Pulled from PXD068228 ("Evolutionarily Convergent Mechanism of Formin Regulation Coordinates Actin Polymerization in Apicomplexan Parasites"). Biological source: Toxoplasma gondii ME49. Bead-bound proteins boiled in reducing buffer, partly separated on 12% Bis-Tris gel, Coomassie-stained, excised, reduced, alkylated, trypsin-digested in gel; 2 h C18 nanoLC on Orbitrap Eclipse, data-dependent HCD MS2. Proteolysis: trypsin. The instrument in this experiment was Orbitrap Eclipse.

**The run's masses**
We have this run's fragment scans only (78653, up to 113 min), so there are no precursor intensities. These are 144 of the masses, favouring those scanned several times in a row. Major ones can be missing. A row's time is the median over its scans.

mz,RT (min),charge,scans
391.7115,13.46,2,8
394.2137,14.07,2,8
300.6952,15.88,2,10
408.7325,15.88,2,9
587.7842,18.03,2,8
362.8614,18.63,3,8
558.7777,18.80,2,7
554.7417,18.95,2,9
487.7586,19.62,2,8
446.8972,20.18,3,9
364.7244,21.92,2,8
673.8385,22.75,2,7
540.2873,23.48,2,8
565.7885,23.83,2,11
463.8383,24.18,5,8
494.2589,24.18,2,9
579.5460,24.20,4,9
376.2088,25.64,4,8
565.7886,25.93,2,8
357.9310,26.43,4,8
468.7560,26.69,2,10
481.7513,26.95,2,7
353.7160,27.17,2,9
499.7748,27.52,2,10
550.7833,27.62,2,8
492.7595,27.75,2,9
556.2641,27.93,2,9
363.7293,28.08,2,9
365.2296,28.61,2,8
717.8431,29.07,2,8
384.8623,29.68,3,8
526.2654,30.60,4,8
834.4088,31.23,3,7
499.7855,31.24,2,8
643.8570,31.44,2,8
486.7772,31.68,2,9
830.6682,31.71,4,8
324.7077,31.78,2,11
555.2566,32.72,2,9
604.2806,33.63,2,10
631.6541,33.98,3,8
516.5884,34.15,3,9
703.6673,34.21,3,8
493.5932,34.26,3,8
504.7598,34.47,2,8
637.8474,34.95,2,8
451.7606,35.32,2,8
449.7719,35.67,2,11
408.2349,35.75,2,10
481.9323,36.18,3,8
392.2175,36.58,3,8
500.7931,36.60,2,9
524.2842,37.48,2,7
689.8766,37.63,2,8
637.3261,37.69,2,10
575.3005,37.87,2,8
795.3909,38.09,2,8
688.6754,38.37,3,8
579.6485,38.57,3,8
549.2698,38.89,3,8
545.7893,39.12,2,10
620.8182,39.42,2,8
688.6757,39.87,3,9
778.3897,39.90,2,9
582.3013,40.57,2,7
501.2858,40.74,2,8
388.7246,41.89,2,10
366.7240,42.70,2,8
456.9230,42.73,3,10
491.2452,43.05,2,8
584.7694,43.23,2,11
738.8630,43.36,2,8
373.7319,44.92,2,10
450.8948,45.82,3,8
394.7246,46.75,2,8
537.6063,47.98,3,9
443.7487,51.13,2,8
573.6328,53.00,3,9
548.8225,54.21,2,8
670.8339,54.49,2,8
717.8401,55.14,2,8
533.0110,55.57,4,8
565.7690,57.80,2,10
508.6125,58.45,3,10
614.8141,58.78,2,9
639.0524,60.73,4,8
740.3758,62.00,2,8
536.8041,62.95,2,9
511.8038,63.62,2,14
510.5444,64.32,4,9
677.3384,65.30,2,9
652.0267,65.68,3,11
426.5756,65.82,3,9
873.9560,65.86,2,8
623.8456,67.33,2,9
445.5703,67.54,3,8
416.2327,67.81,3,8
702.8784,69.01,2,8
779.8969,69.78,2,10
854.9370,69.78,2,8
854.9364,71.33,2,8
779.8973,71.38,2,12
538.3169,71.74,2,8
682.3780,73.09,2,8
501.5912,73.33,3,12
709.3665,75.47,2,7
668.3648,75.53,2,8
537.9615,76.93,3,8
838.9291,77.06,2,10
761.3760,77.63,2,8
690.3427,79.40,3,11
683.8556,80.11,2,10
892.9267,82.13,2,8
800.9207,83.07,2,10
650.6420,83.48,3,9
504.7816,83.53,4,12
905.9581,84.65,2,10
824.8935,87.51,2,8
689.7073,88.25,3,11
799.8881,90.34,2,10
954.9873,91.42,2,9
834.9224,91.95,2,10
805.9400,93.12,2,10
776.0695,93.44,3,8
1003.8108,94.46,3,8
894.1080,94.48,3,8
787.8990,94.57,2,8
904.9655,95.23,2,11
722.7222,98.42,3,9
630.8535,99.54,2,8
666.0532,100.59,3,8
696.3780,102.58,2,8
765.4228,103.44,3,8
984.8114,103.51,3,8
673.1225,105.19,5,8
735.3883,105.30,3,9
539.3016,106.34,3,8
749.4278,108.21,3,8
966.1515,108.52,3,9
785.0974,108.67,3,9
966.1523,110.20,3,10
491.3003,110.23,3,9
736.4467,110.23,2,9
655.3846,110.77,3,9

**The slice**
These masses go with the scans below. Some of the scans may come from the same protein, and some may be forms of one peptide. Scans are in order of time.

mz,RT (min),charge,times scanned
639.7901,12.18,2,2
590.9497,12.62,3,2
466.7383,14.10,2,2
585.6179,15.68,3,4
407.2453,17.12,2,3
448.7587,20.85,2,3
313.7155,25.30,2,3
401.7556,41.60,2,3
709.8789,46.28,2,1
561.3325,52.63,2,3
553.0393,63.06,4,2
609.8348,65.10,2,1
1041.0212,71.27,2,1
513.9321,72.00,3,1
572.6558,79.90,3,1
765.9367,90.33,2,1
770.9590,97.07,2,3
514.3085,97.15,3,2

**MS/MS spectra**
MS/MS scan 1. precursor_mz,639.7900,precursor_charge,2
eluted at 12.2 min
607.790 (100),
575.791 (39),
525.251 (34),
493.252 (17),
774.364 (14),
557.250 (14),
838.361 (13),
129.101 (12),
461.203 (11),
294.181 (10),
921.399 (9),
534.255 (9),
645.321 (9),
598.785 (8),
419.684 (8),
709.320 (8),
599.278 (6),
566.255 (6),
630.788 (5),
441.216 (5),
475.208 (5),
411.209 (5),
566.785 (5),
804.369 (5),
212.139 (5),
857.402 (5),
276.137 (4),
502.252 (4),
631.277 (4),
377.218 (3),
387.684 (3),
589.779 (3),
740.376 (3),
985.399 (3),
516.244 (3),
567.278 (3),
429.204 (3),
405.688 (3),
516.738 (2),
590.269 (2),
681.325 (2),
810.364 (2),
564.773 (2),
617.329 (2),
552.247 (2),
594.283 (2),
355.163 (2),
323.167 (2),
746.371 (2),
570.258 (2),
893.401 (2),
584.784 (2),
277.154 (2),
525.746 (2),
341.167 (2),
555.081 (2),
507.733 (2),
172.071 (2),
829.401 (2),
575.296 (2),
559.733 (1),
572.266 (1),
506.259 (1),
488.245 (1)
Assigned peaks:
| m/z | ion |
|---|---|
| 294.181 | y(2) |
| 441.216 | y(3) |
| 570.258 | y(4) |
| 804.369 | y(6) |
| 172.071 | b(2) |
| 475.208 | b(4) |
| 572.266 | b(5) |
| 709.320 | b(6) |
| 355.163 | b(6) 2+ |
| 838.361 | b(7) |
| 419.684 | b(7) 2+ |
| 985.399 | b(8) |
| 557.250 | b(9) 2+ |
| 277.154 | y(2)-NH3 |
| 377.218 | y(3)-CH4SO |
| 506.259 | y(4)-CH4SO |
| 552.247 | y(4)-H2O |
| 740.376 | y(6)-CH4SO |
| 411.209 | b(4)-CH4SO |
| 645.321 | b(6)-CH4SO |
| 774.364 | b(7)-CH4SO |
| 921.399 | b(8)-CH4SO |
| 681.325 | a(6) |
| 810.364 | a(7) |
| 607.790 | precursor-CH4SO 2+ |
| 630.788 | precursor-H2O 2+ |
| 631.277 | precursor-NH3 2+ |
Rank 1: GNM[Oxidation]RPHEM[Oxidation]KF 0.99
Source protein: Ribosomal protein RPL6 (RPL6, S8EXW9)

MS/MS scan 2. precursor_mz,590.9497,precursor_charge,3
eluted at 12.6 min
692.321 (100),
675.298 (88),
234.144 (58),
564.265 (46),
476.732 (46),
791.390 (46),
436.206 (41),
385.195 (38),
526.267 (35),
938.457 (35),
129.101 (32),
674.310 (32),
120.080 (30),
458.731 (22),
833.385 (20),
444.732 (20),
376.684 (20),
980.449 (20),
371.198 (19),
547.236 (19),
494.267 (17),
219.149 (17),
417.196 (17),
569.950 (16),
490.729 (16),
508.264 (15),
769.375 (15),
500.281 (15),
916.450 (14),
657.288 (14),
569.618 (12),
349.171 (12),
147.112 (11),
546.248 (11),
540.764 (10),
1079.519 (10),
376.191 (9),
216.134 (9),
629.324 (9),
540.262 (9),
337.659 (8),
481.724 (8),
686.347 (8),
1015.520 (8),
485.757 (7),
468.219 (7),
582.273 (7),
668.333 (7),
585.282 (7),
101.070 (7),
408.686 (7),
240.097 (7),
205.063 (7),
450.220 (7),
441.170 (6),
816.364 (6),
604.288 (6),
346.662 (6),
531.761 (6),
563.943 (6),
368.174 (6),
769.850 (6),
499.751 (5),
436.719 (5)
Assigned peaks:
| m/z | ion |
|---|---|
| 147.112 | y(1) |
| 234.144 | y(2) |
| 349.171 | y(3) |
| 436.206 | y(4) |
| 564.265 | y(5) |
| 692.321 | y(6) |
| 346.662 | y(6) 2+ |
| 791.390 | y(7) |
| 938.457 | y(8) |
| 129.101 | b(2) 2+ |
| 500.281 | b(4) |
| 629.324 | b(5) |
| 686.347 | b(6) |
| 833.385 | b(7) |
| 417.196 | b(7) 2+ |
| 980.449 | b(8) |
| 490.729 | b(8) 2+ |
| 1079.519 | b(9) |
| 540.262 | b(9) 2+ |
| 604.288 | b(10) 2+ |
| 216.134 | y(2)-H2O |
| 546.248 | y(5)-H2O |
| 547.236 | y(5)-NH3 |
| 674.310 | y(6)-H2O |
| 675.298 | y(6)-NH3 |
| 337.659 | y(6)-H2O 2+ |
| 816.364 | b(7)-NH3 |
| 408.686 | b(7)-NH3 2+ |
| 916.450 | b(8)-CH4SO |
| 481.724 | b(8)-H2O 2+ |
| 1015.520 | b(9)-CH4SO |
| 569.618 | precursor-CH4SO 3+ |
| 205.063 | int GM[Oxidation] |
| 101.070 | Q immonium |
| 120.080 | F immonium |
| 540.764 | b(9) 2+ iso1 |
| 569.950 | precursor-CH4SO 3+ iso1 |
Rank 1: KKQDEGM[Oxidation]FVQQSDSK 0.99
Source protein: Ribosomal protein RPL6 (RPL6, S8EXW9)

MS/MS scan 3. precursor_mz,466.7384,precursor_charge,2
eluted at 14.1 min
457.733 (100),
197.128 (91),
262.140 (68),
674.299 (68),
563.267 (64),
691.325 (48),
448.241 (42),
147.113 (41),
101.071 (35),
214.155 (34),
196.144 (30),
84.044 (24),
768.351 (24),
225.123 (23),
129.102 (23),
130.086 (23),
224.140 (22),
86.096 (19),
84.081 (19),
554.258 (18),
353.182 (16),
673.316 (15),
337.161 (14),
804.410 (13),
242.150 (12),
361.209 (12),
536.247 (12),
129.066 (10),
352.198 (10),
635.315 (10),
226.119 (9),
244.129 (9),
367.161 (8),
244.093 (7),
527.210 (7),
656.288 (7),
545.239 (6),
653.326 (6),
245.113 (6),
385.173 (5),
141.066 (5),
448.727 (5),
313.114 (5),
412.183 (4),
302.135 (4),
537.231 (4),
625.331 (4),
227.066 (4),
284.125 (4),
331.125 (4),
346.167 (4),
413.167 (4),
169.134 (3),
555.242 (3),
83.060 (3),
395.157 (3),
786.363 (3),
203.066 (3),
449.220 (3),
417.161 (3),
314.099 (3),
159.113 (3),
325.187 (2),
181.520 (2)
Assigned peaks:
| m/z | ion |
|---|---|
| 147.113 | y(1) |
| 262.140 | y(2) |
| 361.209 | y(3) |
| 448.241 | y(4) |
| 563.267 | y(5) |
| 691.325 | y(6) |
| 346.167 | y(6) 2+ |
| 804.410 | y(7) |
| 242.150 | b(2) |
| 786.363 | b(7) |
| 129.102 | y(1)-H2O |
| 130.086 | y(1)-NH3 |
| 244.129 | y(2)-H2O |
| 245.113 | y(2)-NH3 |
| 673.316 | y(6)-H2O |
| 674.299 | y(6)-NH3 |
| 337.161 | y(6)-H2O 2+ |
| 224.140 | b(2)-H2O |
| 225.123 | b(2)-NH3 |
| 352.198 | b(3)-H2O |
| 353.182 | b(3)-NH3 |
| 554.258 | b(5)-H2O |
| 555.242 | b(5)-NH3 |
| 653.326 | b(6)-H2O |
| 768.351 | b(7)-H2O |
| 101.071 | a(1) |
| 214.155 | a(2) |
| 457.733 | precursor-H2O 2+ |
| 203.066 | int DS |
| 244.093 | int QD |
| 284.125 | int DSV-H2O |
| 302.135 | int DSV |
| 313.114 | int QDS-H2O |
| 331.125 | int QDS |
| 417.161 | int DSVD |
| 84.044 | Q-NH3 immonium |
| 84.081 | K-NH3 immonium |
| 86.096 | L/I immonium |
Rank 1: QLQDSVDK 0.99
Source protein: Ribosomal protein RPL6 (RPL6, S8EXW9)

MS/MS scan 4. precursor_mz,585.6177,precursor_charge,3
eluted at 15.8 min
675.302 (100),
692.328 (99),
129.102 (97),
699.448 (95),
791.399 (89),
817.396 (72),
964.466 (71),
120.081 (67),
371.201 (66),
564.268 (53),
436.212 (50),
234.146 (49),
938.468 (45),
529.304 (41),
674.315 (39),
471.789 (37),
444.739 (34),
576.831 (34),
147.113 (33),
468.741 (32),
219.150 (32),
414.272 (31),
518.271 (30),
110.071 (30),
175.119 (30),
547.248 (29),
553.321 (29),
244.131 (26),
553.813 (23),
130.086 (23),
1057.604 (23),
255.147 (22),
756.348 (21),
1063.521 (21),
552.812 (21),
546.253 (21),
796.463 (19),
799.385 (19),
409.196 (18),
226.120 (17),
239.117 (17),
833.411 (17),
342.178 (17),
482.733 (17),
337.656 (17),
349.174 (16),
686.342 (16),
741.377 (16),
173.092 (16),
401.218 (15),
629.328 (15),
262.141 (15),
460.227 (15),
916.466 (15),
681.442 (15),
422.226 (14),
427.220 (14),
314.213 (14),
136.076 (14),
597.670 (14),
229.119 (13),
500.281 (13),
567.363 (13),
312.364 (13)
Relative to scan 2, the neutral mass is about 16.00 Da lighter. Shared peaks include that scan's y(1), y(2), y(3), y(4), y(5), y(6), y(7) and y(8). Shifted by that mass, divided by the ion's charge: scan 2's b(7) to 817.396, b(7) 2+ to 409.196, b(8) to 964.466, b(8) 2+ to 482.733, b(9) to 1063.521.
Assigned peaks:
| m/z | ion |
|---|---|
| 147.113 | y(1) |
| 234.146 | y(2) |
| 349.174 | y(3) |
| 436.212 | y(4) |
| 564.268 | y(5) |
| 692.328 | y(6) |
| 791.399 | y(7) |
| 938.468 | y(8) |
| 129.102 | b(2) 2+ |
| 500.281 | b(4) |
| 629.328 | b(5) |
| 686.342 | b(6) |
| 817.396 | b(7) |
| 409.196 | b(7) 2+ |
| 964.466 | b(8) |
| 482.733 | b(8) 2+ |
| 1063.521 | b(9) |
| 130.086 | y(1)-NH3 |
| 546.253 | y(5)-H2O |
| 674.315 | y(6)-H2O |
| 675.302 | y(6)-NH3 |
| 337.656 | y(6)-H2O 2+ |
| 799.385 | b(7)-H2O |
| 120.081 | F immonium |
Rank 1: KKQDEGMFVQQSDSK 0.99
Source protein: Ribosomal protein RPL6 (RPL6, S8EXW9)

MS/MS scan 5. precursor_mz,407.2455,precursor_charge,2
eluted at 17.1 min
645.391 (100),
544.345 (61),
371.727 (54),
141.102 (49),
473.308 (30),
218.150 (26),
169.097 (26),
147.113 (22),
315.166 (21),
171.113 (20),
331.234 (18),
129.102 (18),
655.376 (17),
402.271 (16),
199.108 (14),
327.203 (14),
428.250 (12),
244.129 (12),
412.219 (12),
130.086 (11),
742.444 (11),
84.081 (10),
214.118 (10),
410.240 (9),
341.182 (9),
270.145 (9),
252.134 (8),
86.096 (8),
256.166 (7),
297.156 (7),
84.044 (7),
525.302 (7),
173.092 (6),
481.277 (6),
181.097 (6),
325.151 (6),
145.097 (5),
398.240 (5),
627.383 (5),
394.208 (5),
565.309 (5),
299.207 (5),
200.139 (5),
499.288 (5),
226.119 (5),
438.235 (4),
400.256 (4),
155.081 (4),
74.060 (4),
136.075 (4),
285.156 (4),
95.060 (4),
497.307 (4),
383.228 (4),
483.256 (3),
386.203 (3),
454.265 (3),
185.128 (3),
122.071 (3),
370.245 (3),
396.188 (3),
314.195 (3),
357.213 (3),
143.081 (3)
Assigned peaks:
| m/z | ion |
|---|---|
| 147.113 | y(1) |
| 218.150 | y(2) |
| 331.234 | y(3) |
| 402.271 | y(4) |
| 473.308 | y(5) |
| 544.345 | y(6) |
| 645.391 | y(7) |
| 742.444 | y(8) |
| 371.727 | y(8) 2+ |
| 169.097 | b(2) |
| 270.145 | b(3) |
| 341.182 | b(4) |
| 412.219 | b(5) |
| 483.256 | b(6) |
| 129.102 | y(1)-H2O |
| 130.086 | y(1)-NH3 |
| 200.139 | y(2)-H2O |
| 627.383 | y(7)-H2O |
| 314.195 | y(7)-H2O 2+ |
| 252.134 | b(3)-H2O |
| 394.208 | b(5)-H2O |
| 141.102 | a(2) |
| 398.240 | precursor-H2O 2+ |
| 143.081 | int AA |
| 145.097 | int TA-CO |
| 155.081 | int TA-H2O |
| 171.113 | int PT-CO |
| 173.092 | int TA |
| 181.097 | int PT-H2O |
| 185.128 | int AL |
| 199.108 | int PT |
| 214.118 | int AAA |
| 226.119 | int TAA-H2O |
| 244.129 | int TAA |
| 256.166 | int AAL |
| 315.166 | int TAAA |
| 327.203 | int AAAL |
| 525.302 | int PTAAAL |
| 74.060 | T immonium |
| 84.081 | K-NH3 immonium |
| 86.096 | L/I immonium |
Rank 1: APTAAALAK 0.99
Source protein: Ribosomal protein RPL6 (RPL6, S8EXW9)

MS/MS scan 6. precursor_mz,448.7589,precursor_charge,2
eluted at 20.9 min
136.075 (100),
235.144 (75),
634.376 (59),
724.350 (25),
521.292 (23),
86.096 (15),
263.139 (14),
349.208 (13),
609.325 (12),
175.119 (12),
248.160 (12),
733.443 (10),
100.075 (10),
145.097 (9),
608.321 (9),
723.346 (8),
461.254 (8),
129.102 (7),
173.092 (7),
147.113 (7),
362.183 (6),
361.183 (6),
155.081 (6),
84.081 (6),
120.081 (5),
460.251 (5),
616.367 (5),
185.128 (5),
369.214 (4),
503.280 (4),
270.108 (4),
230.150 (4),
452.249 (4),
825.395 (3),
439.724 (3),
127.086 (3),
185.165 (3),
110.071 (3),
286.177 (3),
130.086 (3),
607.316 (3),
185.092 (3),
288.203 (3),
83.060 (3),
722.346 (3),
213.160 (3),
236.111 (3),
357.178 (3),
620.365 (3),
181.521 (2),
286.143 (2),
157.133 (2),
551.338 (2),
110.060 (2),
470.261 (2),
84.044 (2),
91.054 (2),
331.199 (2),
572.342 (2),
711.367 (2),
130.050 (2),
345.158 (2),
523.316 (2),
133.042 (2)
Assigned peaks:
| m/z | ion |
|---|---|
| 147.113 | y(1) |
| 248.160 | y(2) |
| 349.208 | y(3) |
| 521.292 | y(5) |
| 634.376 | y(6) |
| 733.443 | y(7) |
| 263.139 | b(2) |
| 129.102 | y(1)-H2O |
| 130.086 | y(1)-NH3 |
| 230.150 | y(2)-H2O |
| 331.199 | y(3)-H2O |
| 503.280 | y(5)-H2O |
| 616.367 | y(6)-H2O |
| 235.144 | a(2) |
| 145.097 | int AT-CO |
| 155.081 | int AT-H2O |
| 157.133 | int IA-CO |
| 173.092 | int AT |
| 185.128 | int IA |
| 185.165 | int VI-CO |
| 213.160 | int VI |
| 286.177 | int IAT |
| 84.081 | K-NH3 immonium |
| 86.096 | L/I immonium |
| 136.075 | Y immonium |
Rank 1: YVIATTTK 0.99
Source protein: Ribosomal protein RPL6 (RPL6, S8EXW9)

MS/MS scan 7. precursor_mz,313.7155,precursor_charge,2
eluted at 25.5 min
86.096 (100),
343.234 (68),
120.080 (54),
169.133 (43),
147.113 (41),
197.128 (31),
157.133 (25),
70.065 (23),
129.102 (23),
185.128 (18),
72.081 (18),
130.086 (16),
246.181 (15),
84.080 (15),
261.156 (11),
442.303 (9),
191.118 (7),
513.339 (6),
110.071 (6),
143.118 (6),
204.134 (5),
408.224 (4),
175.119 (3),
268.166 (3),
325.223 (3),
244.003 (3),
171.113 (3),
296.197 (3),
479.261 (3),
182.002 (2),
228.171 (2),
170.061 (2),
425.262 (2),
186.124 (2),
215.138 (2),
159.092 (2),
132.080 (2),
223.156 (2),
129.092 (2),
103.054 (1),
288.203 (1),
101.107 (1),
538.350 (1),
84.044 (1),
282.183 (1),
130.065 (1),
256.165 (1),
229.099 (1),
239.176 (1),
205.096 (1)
Assigned peaks: -
Rank 1: no reliable match

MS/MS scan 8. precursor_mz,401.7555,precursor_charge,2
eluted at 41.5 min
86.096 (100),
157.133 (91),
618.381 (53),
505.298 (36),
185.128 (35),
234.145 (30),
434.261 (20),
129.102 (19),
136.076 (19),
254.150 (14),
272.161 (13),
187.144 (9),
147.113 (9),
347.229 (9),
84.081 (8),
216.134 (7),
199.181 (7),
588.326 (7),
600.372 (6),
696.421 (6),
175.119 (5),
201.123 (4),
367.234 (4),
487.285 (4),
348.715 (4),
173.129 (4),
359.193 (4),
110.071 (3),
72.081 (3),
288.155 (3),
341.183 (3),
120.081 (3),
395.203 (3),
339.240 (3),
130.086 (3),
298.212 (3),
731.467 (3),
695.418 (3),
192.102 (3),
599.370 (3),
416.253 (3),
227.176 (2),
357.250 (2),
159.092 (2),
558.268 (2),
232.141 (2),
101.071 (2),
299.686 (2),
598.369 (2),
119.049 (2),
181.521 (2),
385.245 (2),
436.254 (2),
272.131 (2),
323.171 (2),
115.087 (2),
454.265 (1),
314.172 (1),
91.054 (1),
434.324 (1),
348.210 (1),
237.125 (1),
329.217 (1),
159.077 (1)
Assigned peaks:
| m/z | ion |
|---|---|
| 147.113 | y(1) |
| 234.145 | y(2) |
| 347.229 | y(3) |
| 434.261 | y(4) |
| 505.298 | y(5) |
| 618.381 | y(6) |
| 731.467 | y(7) |
| 185.128 | b(2) |
| 298.212 | b(3) |
| 129.102 | y(1)-H2O |
| 130.086 | y(1)-NH3 |
| 216.134 | y(2)-H2O |
| 329.217 | y(3)-H2O |
| 416.253 | y(4)-H2O |
| 487.285 | y(5)-H2O |
| 600.372 | y(6)-H2O |
| 157.133 | a(2) |
| 159.077 | int AS |
| 173.129 | int SL-CO |
| 199.181 | int LL-CO |
| 201.123 | int SL |
| 227.176 | int LL |
| 254.150 | int LAS-H2O |
| 272.161 | int LAS |
| 288.155 | int SLS |
| 359.193 | int ASLS |
| 385.245 | int LLAS |
| 84.081 | K-NH3 immonium |
| 86.096 | L/I immonium |
Rank 1: ALLASLSK 0.99
Source protein: Ribosomal protein RPL6 (RPL6, S8EXW9)

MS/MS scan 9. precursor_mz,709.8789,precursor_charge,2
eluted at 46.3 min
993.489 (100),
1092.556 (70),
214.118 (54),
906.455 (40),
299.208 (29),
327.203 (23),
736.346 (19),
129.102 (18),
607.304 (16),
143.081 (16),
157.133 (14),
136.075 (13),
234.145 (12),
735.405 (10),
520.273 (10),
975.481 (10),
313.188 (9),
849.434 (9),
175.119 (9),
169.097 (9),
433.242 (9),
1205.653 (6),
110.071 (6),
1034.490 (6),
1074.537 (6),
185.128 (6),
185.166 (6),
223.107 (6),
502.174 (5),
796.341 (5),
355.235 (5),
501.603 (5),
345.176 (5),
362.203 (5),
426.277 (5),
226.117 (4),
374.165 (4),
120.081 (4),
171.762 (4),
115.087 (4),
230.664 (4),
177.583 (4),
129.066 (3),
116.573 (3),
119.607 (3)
Assigned peaks:
| m/z | ion |
|---|---|
| 234.145 | y(2) |
| 362.203 | y(3) |
| 433.242 | y(4) |
| 520.273 | y(5) |
| 607.304 | y(6) |
| 736.346 | y(7) |
| 849.434 | y(8) |
| 906.455 | y(9) |
| 993.489 | y(10) |
| 1092.556 | y(11) |
| 143.081 | b(2) |
| 214.118 | b(3) |
| 327.203 | b(4) |
| 426.277 | b(5) |
| 129.102 | y(1)-H2O |
| 345.176 | y(3)-NH3 |
| 975.481 | y(10)-H2O |
| 1074.537 | y(11)-H2O |
| 115.087 | a(2) |
| 299.208 | a(4) |
| 157.133 | int AI-CO |
| 185.128 | int AI |
| 355.235 | int AAIV |
| 374.165 | int SSAQ |
Rank 1: AAAIVSGLESSAQSK 0.99
Source protein: MCM2/3/5 family protein (TGME49_216730, S8GB78)

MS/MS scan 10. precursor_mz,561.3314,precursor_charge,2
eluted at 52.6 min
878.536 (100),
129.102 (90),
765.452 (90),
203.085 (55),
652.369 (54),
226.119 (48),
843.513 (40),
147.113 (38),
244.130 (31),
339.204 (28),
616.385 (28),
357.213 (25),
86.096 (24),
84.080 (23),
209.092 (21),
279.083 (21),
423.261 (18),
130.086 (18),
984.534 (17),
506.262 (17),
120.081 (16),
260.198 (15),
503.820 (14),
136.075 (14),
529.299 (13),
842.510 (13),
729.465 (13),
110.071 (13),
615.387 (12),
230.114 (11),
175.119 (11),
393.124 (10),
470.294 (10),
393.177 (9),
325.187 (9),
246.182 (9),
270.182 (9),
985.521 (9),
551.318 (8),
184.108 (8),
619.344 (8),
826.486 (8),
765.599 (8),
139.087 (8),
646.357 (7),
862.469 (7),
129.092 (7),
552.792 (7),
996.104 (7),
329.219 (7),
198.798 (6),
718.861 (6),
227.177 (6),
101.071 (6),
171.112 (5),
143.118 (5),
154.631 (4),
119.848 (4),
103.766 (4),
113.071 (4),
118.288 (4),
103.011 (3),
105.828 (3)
Assigned peaks:
| m/z | ion |
|---|---|
| 147.113 | y(1) |
| 260.198 | y(2) |
| 423.261 | y(3) |
| 551.318 | y(4) |
| 652.369 | y(5) |
| 765.452 | y(6) |
| 878.536 | y(7) |
| 503.820 | y(8) 2+ |
| 244.130 | b(2) |
| 357.213 | b(3) |
| 470.294 | b(4) |
| 862.469 | b(7) |
| 129.102 | y(1)-H2O |
| 130.086 | y(1)-NH3 |
| 226.119 | b(2)-H2O |
| 339.204 | b(3)-H2O |
| 329.219 | a(3) |
| 227.177 | int LL |
| 230.114 | int TQ |
| 393.177 | int TQY |
| 506.262 | int LTQY |
| 84.080 | K-NH3 immonium |
| 86.096 | L/I immonium |
| 101.071 | Q immonium |
| 136.075 | Y immonium |
Rank 1: DKLLTQYLK 0.99
Source protein: Ribosomal protein RPL6 (RPL6, S8EXW9)

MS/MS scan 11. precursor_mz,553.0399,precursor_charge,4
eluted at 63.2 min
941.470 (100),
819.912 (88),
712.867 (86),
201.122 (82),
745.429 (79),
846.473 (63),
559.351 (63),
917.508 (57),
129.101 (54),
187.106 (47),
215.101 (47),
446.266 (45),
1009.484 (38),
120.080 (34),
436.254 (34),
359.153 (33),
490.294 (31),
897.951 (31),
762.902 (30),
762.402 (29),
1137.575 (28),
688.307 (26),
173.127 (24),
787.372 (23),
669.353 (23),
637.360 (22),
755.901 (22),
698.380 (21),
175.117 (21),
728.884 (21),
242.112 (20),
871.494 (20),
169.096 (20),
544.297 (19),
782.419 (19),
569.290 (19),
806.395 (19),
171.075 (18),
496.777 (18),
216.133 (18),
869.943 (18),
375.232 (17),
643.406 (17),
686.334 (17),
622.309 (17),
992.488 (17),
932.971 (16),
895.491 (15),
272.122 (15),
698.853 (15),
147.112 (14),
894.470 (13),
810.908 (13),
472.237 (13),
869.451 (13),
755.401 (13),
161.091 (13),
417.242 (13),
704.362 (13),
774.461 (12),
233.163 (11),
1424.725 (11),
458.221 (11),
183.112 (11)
Assigned peaks:
| m/z | ion |
|---|---|
| 147.112 | y(1) |
| 490.294 | y(5) |
| 637.360 | y(6) |
| 894.470 | y(8) |
| 1009.484 | y(9) |
| 1137.575 | y(10) |
| 569.290 | y(10) 2+ |
| 669.353 | y(12) 2+ |
| 1424.725 | y(13) |
| 712.867 | y(13) 2+ |
| 762.402 | y(14) 2+ |
| 819.912 | y(15) 2+ |
| 869.451 | y(16) 2+ |
| 897.951 | y(17) 2+ |
| 941.470 | y(18) 2+ |
| 215.101 | b(2) |
| 472.237 | b(5) |
| 686.334 | b(7) |
| 129.101 | y(1)-H2O |
| 704.362 | y(13)-NH3 2+ |
| 810.908 | y(15)-H2O 2+ |
| 932.971 | y(18)-NH3 2+ |
| 187.106 | a(2) |
| 173.127 | int IS-CO |
| 183.112 | int IS-H2O |
| 201.122 | int IS |
| 216.133 | int SK |
| 272.122 | int GVD |
| 359.153 | int SGVD |
| 120.080 | F immonium |
| 762.902 | y(14) 2+ iso1 |
Rank 1: VDISGVDVSSIKDEQFGASKK 0.99
Source protein: Ribosomal protein RPL6 (RPL6, S8EXW9)

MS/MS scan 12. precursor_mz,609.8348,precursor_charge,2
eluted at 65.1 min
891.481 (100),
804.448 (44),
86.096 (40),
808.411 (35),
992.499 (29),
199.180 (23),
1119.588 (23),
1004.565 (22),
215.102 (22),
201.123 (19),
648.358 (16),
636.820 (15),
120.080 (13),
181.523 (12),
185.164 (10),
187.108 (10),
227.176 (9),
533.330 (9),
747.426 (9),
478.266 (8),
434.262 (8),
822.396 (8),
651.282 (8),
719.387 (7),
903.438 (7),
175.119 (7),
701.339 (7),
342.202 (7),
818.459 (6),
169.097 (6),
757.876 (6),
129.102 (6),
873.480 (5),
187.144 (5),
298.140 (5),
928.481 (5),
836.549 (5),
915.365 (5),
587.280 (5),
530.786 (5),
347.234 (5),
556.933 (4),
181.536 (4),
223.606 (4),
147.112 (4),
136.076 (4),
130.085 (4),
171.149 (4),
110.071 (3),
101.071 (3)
Assigned peaks:
| m/z | ion |
|---|---|
| 147.112 | y(1) |
| 434.262 | y(4) |
| 533.330 | y(5) |
| 648.358 | y(6) |
| 747.426 | y(7) |
| 804.448 | y(8) |
| 891.481 | y(9) |
| 1004.565 | y(10) |
| 1119.588 | y(11) |
| 215.102 | b(2) |
| 129.102 | y(1)-H2O |
| 130.085 | y(1)-NH3 |
| 187.108 | a(2) |
| 201.123 | int IS |
| 86.096 | L/I immonium |
Rank 1: VDISGVDVSSIK 0.99
Source protein: Ribosomal protein RPL6 (RPL6, S8EXW9)

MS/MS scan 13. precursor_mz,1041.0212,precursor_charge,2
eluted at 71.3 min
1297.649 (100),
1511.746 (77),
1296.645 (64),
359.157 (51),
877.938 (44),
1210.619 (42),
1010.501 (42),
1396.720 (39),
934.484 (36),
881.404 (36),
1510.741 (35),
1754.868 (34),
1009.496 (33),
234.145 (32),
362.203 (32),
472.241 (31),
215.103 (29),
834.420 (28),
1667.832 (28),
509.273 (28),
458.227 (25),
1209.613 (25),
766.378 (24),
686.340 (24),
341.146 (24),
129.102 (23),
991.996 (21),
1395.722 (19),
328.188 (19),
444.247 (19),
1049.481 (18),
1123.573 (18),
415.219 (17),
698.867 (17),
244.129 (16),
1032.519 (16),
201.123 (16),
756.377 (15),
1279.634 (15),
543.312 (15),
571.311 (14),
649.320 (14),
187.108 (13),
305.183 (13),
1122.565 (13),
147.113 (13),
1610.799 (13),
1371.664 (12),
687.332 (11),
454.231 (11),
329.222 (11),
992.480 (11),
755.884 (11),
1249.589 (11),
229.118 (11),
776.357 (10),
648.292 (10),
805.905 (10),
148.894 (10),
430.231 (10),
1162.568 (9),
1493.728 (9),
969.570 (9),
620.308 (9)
Relative to scan 11, the neutral mass is about 128.10 Da lighter. The peaks in common include that scan's b(2), b(5), b(7) and y(1). Shifted by that mass: that scan's y(8) to 766.378 (y(7) here), y(13) to 1296.645 (y(12) here).
Assigned peaks:
| m/z | ion |
|---|---|
| 147.113 | y(1) |
| 234.145 | y(2) |
| 305.183 | y(3) |
| 362.203 | y(4) |
| 509.273 | y(5) |
| 766.378 | y(7) |
| 881.404 | y(8) |
| 1009.496 | y(9) |
| 1209.613 | y(11) |
| 1296.645 | y(12) |
| 1395.722 | y(13) |
| 1510.741 | y(14) |
| 215.103 | b(2) |
| 328.188 | b(3) |
| 415.219 | b(4) |
| 472.241 | b(5) |
| 571.311 | b(6) |
| 686.340 | b(7) |
| 129.102 | y(1)-H2O |
| 620.308 | y(6)-NH3 |
| 1493.728 | y(14)-NH3 |
| 454.231 | b(5)-H2O |
| 187.108 | a(2) |
| 444.247 | a(5) |
| 543.312 | a(6) |
| 1032.519 | precursor-NH3 2+ |
| 201.123 | int IS |
| 229.118 | int DI |
| 244.129 | int KD |
| 359.157 | int SGVD |
| 1297.649 | y(12) iso1 |
Rank 1: VDISGVDVSSIKDEQFGASK 0.99
Source protein: Ribosomal protein RPL6 (RPL6, S8EXW9)

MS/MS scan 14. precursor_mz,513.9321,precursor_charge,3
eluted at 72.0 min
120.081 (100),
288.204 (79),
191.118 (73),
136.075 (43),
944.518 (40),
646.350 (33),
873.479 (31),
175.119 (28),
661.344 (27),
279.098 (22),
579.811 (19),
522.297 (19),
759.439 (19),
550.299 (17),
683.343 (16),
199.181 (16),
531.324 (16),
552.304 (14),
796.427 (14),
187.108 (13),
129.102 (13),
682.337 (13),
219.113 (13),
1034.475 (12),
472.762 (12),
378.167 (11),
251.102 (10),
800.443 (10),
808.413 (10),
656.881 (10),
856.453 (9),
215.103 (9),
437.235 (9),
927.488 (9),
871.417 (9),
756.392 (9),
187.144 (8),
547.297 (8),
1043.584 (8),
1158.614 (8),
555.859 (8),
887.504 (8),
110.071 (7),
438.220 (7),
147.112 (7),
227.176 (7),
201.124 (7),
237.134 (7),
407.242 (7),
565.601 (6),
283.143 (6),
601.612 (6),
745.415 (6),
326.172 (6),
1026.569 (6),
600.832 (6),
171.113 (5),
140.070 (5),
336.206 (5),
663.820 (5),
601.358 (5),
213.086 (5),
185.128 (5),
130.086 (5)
Assigned peaks:
| m/z | ion |
|---|---|
| 175.119 | y(1) |
| 288.204 | y(2) |
| 531.324 | y(4) |
| 646.350 | y(5) |
| 759.439 | y(6) |
| 873.479 | y(7) |
| 944.518 | y(8) |
| 472.762 | y(8) 2+ |
| 1043.584 | y(9) |
| 522.297 | y(9) 2+ |
| 1158.614 | y(10) |
| 579.811 | y(10) 2+ |
| 661.344 | y(11) 2+ |
| 219.113 | b(2) |
| 683.343 | b(12) 2+ |
| 856.453 | y(7)-NH3 |
| 927.488 | y(8)-NH3 |
| 1026.569 | y(9)-NH3 |
| 191.118 | a(2) |
| 171.113 | int VA |
| 187.108 | int DV-CO |
| 215.103 | int DV |
| 251.102 | int YD-CO |
| 279.098 | int YD |
| 378.167 | int YDV |
| 120.081 | F immonium |
| 136.075 | Y immonium |
Rank 1: AFYDVANLDKDIR 0.99
Source protein: MCM2/3/5 family protein (TGME49_216730, S8GB78)

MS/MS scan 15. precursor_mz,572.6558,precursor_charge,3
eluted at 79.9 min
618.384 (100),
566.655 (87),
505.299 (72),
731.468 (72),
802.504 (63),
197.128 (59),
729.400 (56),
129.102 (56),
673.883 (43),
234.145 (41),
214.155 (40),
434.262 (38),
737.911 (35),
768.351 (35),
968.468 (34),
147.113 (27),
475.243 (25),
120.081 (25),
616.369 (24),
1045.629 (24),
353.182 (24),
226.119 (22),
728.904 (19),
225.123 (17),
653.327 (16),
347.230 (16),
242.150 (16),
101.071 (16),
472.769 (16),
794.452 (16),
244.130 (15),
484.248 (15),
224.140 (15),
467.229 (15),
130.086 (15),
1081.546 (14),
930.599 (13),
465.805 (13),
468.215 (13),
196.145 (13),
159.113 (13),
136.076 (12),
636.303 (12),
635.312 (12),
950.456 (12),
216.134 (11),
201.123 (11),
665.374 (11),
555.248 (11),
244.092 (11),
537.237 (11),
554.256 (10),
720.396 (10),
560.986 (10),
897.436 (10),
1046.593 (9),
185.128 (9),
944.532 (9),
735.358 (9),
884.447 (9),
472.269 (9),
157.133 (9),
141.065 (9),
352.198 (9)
Against scan 3, the neutral mass is about 783.48 Da heavier. Shared peaks include that scan's b(2) and y(1). Shifted by that mass, divided by the ion's charge: that scan's y(2) to 1045.629 (y(10) here), y(6) 2+ to 737.911 (y(14) 2+ here).
Assigned peaks:
| m/z | ion |
|---|---|
| 147.113 | y(1) |
| 234.145 | y(2) |
| 347.230 | y(3) |
| 434.262 | y(4) |
| 505.299 | y(5) |
| 618.384 | y(6) |
| 731.468 | y(7) |
| 802.504 | y(8) |
| 930.599 | y(9) |
| 465.805 | y(9) 2+ |
| 1045.629 | y(10) |
| 616.369 | y(12) 2+ |
| 673.883 | y(13) 2+ |
| 737.911 | y(14) 2+ |
| 794.452 | y(15) 2+ |
| 242.150 | b(2) |
| 129.102 | y(1)-H2O |
| 130.086 | y(1)-NH3 |
| 216.134 | y(2)-H2O |
| 665.374 | y(13)-NH3 2+ |
| 728.904 | y(14)-H2O 2+ |
| 729.400 | y(14)-NH3 2+ |
| 224.140 | b(2)-H2O |
| 225.123 | b(2)-NH3 |
| 352.198 | b(3)-H2O |
| 353.182 | b(3)-NH3 |
| 467.229 | b(4)-H2O |
| 554.256 | b(5)-H2O |
| 555.248 | b(5)-NH3 |
| 653.327 | b(6)-H2O |
| 768.351 | b(7)-H2O |
| 897.436 | b(8)-NH3 |
| 968.468 | b(9)-NH3 |
| 484.248 | b(9)-H2O 2+ |
| 1081.546 | b(10)-NH3 |
| 101.071 | a(1) |
| 214.155 | a(2) |
| 566.655 | precursor-H2O 3+ |
| 157.133 | int AL-CO |
| 185.128 | int AL |
| 201.123 | int SL |
| 244.092 | int QD |
| 244.130 | int DK |
Rank 1: QLQDSVDKALLASLSK 0.99
Source protein: Ribosomal protein RPL6 (RPL6, S8EXW9)

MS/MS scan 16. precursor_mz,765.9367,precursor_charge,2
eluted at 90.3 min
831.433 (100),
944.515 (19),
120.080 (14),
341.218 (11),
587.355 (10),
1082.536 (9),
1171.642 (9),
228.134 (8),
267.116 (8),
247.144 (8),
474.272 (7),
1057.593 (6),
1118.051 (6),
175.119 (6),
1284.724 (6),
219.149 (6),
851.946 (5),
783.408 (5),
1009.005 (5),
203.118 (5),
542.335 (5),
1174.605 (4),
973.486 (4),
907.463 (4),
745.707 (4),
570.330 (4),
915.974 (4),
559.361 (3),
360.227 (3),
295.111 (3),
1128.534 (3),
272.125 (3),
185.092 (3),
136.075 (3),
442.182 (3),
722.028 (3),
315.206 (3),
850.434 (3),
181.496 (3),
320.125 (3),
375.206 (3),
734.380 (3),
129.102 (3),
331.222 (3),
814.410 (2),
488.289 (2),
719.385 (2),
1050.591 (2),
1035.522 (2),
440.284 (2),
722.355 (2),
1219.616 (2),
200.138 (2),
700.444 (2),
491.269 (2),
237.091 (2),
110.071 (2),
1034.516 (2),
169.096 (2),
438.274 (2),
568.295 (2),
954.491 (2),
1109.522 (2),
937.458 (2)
Assigned peaks:
| m/z | ion |
|---|---|
| 175.119 | y(1) |
| 734.380 | y(8) |
| 831.433 | y(9) |
| 944.515 | y(10) |
| 1057.593 | y(11) |
| 1171.642 | y(12) |
| 1284.724 | y(13) |
| 247.144 | b(2) |
| 360.227 | b(3) |
| 474.272 | b(4) |
| 587.355 | b(5) |
| 700.444 | b(6) |
| 814.410 | y(9)-NH3 |
| 570.330 | b(5)-NH3 |
| 219.149 | a(2) |
| 559.361 | a(5) |
| 200.138 | int LN-CO |
| 228.134 | int LN |
| 341.218 | int LNL |
| 438.274 | int NLIP |
| 440.284 | int VLNL |
| 120.080 | F immonium |
Rank 1: FVLNLIPGSVSATGR 0.99
Source protein: MCM2/3/5 family protein (TGME49_216730, S8GB78)

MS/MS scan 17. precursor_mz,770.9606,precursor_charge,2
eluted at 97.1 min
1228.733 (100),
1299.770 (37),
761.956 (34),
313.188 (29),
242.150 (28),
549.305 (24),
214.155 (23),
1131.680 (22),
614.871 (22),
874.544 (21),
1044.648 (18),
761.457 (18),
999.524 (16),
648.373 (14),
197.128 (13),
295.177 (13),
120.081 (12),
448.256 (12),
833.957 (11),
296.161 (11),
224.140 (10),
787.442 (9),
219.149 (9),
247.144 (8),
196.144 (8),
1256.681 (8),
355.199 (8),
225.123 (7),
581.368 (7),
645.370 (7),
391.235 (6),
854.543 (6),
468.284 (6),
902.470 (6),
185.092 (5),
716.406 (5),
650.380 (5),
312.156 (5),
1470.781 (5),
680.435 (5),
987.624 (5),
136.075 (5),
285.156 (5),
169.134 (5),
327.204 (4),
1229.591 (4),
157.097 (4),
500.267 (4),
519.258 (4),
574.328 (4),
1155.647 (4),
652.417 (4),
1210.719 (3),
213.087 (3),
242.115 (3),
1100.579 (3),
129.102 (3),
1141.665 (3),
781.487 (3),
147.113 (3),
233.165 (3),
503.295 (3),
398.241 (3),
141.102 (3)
Assigned peaks:
| m/z | ion |
|---|---|
| 147.113 | y(1) |
| 391.235 | y(3) |
| 448.256 | y(4) |
| 549.305 | y(5) |
| 648.373 | y(6) |
| 761.457 | y(7) |
| 874.544 | y(8) |
| 987.624 | y(9) |
| 1044.648 | y(10) |
| 1131.680 | y(11) |
| 1228.733 | y(12) |
| 614.871 | y(12) 2+ |
| 1299.770 | y(13) |
| 242.150 | b(2) |
| 313.188 | b(3) |
| 129.102 | y(1)-H2O |
| 1210.719 | y(12)-H2O |
| 224.140 | b(2)-H2O |
| 225.123 | b(2)-NH3 |
| 295.177 | b(3)-H2O |
| 296.161 | b(3)-NH3 |
| 214.155 | a(2) |
| 761.956 | precursor-H2O 2+ |
| 157.097 | int PS-CO |
| 185.092 | int PS |
| 242.115 | int PSG |
| 355.199 | int PSGL |
| 468.284 | int PSGLL |
| 581.368 | int PSGLLL |
| 120.081 | F immonium |
Rank 1: QLAPSGLLLVTGPFK 0.99
Source protein: Ribosomal protein RPL6 (RPL6, S8EXW9)
Probably mixed in: LDYASSAILFETPDAAAANTLR/3 at m/z 770.72, with y(4) 503.295, y(5) 574.328, y(6) 645.370, y(7) 716.406, y(8) 787.442, y(9) 902.470, y(10) 999.524, y(11) 1100.579

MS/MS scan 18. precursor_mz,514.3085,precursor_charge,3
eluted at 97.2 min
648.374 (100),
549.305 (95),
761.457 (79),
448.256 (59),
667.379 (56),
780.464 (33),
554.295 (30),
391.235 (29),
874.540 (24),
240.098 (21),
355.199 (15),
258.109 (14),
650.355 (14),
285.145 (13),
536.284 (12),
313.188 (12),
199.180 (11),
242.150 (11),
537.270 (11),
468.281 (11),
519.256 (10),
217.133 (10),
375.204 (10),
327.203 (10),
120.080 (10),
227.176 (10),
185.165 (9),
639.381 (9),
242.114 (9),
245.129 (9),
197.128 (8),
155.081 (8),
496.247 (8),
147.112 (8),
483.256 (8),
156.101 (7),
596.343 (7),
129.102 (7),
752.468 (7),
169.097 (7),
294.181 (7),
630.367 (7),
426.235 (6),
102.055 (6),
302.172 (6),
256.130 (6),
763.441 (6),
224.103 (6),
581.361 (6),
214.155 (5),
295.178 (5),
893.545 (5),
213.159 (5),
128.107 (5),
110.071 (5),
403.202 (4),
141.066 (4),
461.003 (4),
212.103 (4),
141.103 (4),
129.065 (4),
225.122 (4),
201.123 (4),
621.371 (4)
Same neutral mass as scan 17, in a different charge state and at about the same time. Recurring here: scan 17's b(3), y(1), y(3), y(4), y(5), y(6), y(7) and y(8).
Assigned peaks:
| m/z | ion |
|---|---|
| 147.112 | y(1) |
| 294.181 | y(2) |
| 391.235 | y(3) |
| 448.256 | y(4) |
| 549.305 | y(5) |
| 648.374 | y(6) |
| 761.457 | y(7) |
| 874.540 | y(8) |
| 242.150 | b(2) |
| 313.188 | b(3) |
| 554.295 | b(6) |
| 667.379 | b(7) |
| 780.464 | b(8) |
| 893.545 | b(9) |
| 129.102 | y(1)-H2O |
| 630.367 | y(6)-H2O |
| 225.122 | b(2)-NH3 |
| 295.178 | b(3)-H2O |
| 536.284 | b(6)-H2O |
| 537.270 | b(6)-NH3 |
| 650.355 | b(7)-NH3 |
| 763.441 | b(8)-NH3 |
| 214.155 | a(2) |
| 639.381 | a(7) |
| 752.468 | a(8) |
| 141.103 | int AP-CO |
| 155.081 | int GP |
| 169.097 | int AP |
| 185.165 | int LV-CO |
| 199.180 | int LL-CO |
| 201.123 | int VT |
| 213.159 | int LV |
| 217.133 | int PF-CO |
| 224.103 | int PSG-H2O |
| 227.176 | int LL |
| 242.114 | int PSG |
| 245.129 | int PF |
| 256.130 | int APS |
| 355.199 | int PSGL |
| 403.202 | int TGPF |
| 468.281 | int PSGLL |
| 120.080 | F immonium |
Rank 1: QLAPSGLLLVTGPFK 0.99
Source protein: Ribosomal protein RPL6 (RPL6, S8EXW9)

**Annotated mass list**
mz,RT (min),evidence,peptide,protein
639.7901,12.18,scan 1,GNM[Oxidation]RPHEM[Oxidation]KF,RPL6
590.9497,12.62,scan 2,KKQDEGM[Oxidation]FVQQSDSK,RPL6
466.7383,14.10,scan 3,QLQDSVDK,RPL6
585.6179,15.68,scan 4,KKQDEGMFVQQSDSK,RPL6
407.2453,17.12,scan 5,APTAAALAK,RPL6
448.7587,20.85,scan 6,YVIATTTK,RPL6
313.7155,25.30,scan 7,unassigned,-
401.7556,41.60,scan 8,ALLASLSK,RPL6
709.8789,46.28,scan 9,AAAIVSGLESSAQSK,MCM2/3/5 family protein (S8GB78)
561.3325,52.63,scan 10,DKLLTQYLK,RPL6
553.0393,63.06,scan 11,VDISGVDVSSIKDEQFGASKK,RPL6
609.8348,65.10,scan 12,VDISGVDVSSIK,RPL6
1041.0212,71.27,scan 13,VDISGVDVSSIKDEQFGASK,RPL6
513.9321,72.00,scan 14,AFYDVANLDKDIR,MCM2/3/5 family protein (S8GB78)
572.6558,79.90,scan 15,QLQDSVDKALLASLSK,RPL6
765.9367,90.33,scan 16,FVLNLIPGSVSATGR,MCM2/3/5 family protein (S8GB78)
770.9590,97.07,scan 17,QLAPSGLLLVTGPFK,RPL6
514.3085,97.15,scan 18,QLAPSGLLLVTGPFK,RPL6

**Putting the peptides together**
- Scans 1, 2, 3, 4, 5, 6, 8, 10, 11, 12, 13, 15, 17 and 18: 12 peptides of Ribosomal protein RPL6 (RPL6, S8EXW9). These scans cover residues 91-99, 152-166, 179-207, 217-231, 242-266 and 273-282 of its 282 residues.
- Scans 9, 14 and 16: 3 peptides of MCM2/3/5 family protein (TGME49_216730, S8GB78). These scans cover residues 136-150, 297-309 and 498-512 of its 1028 residues.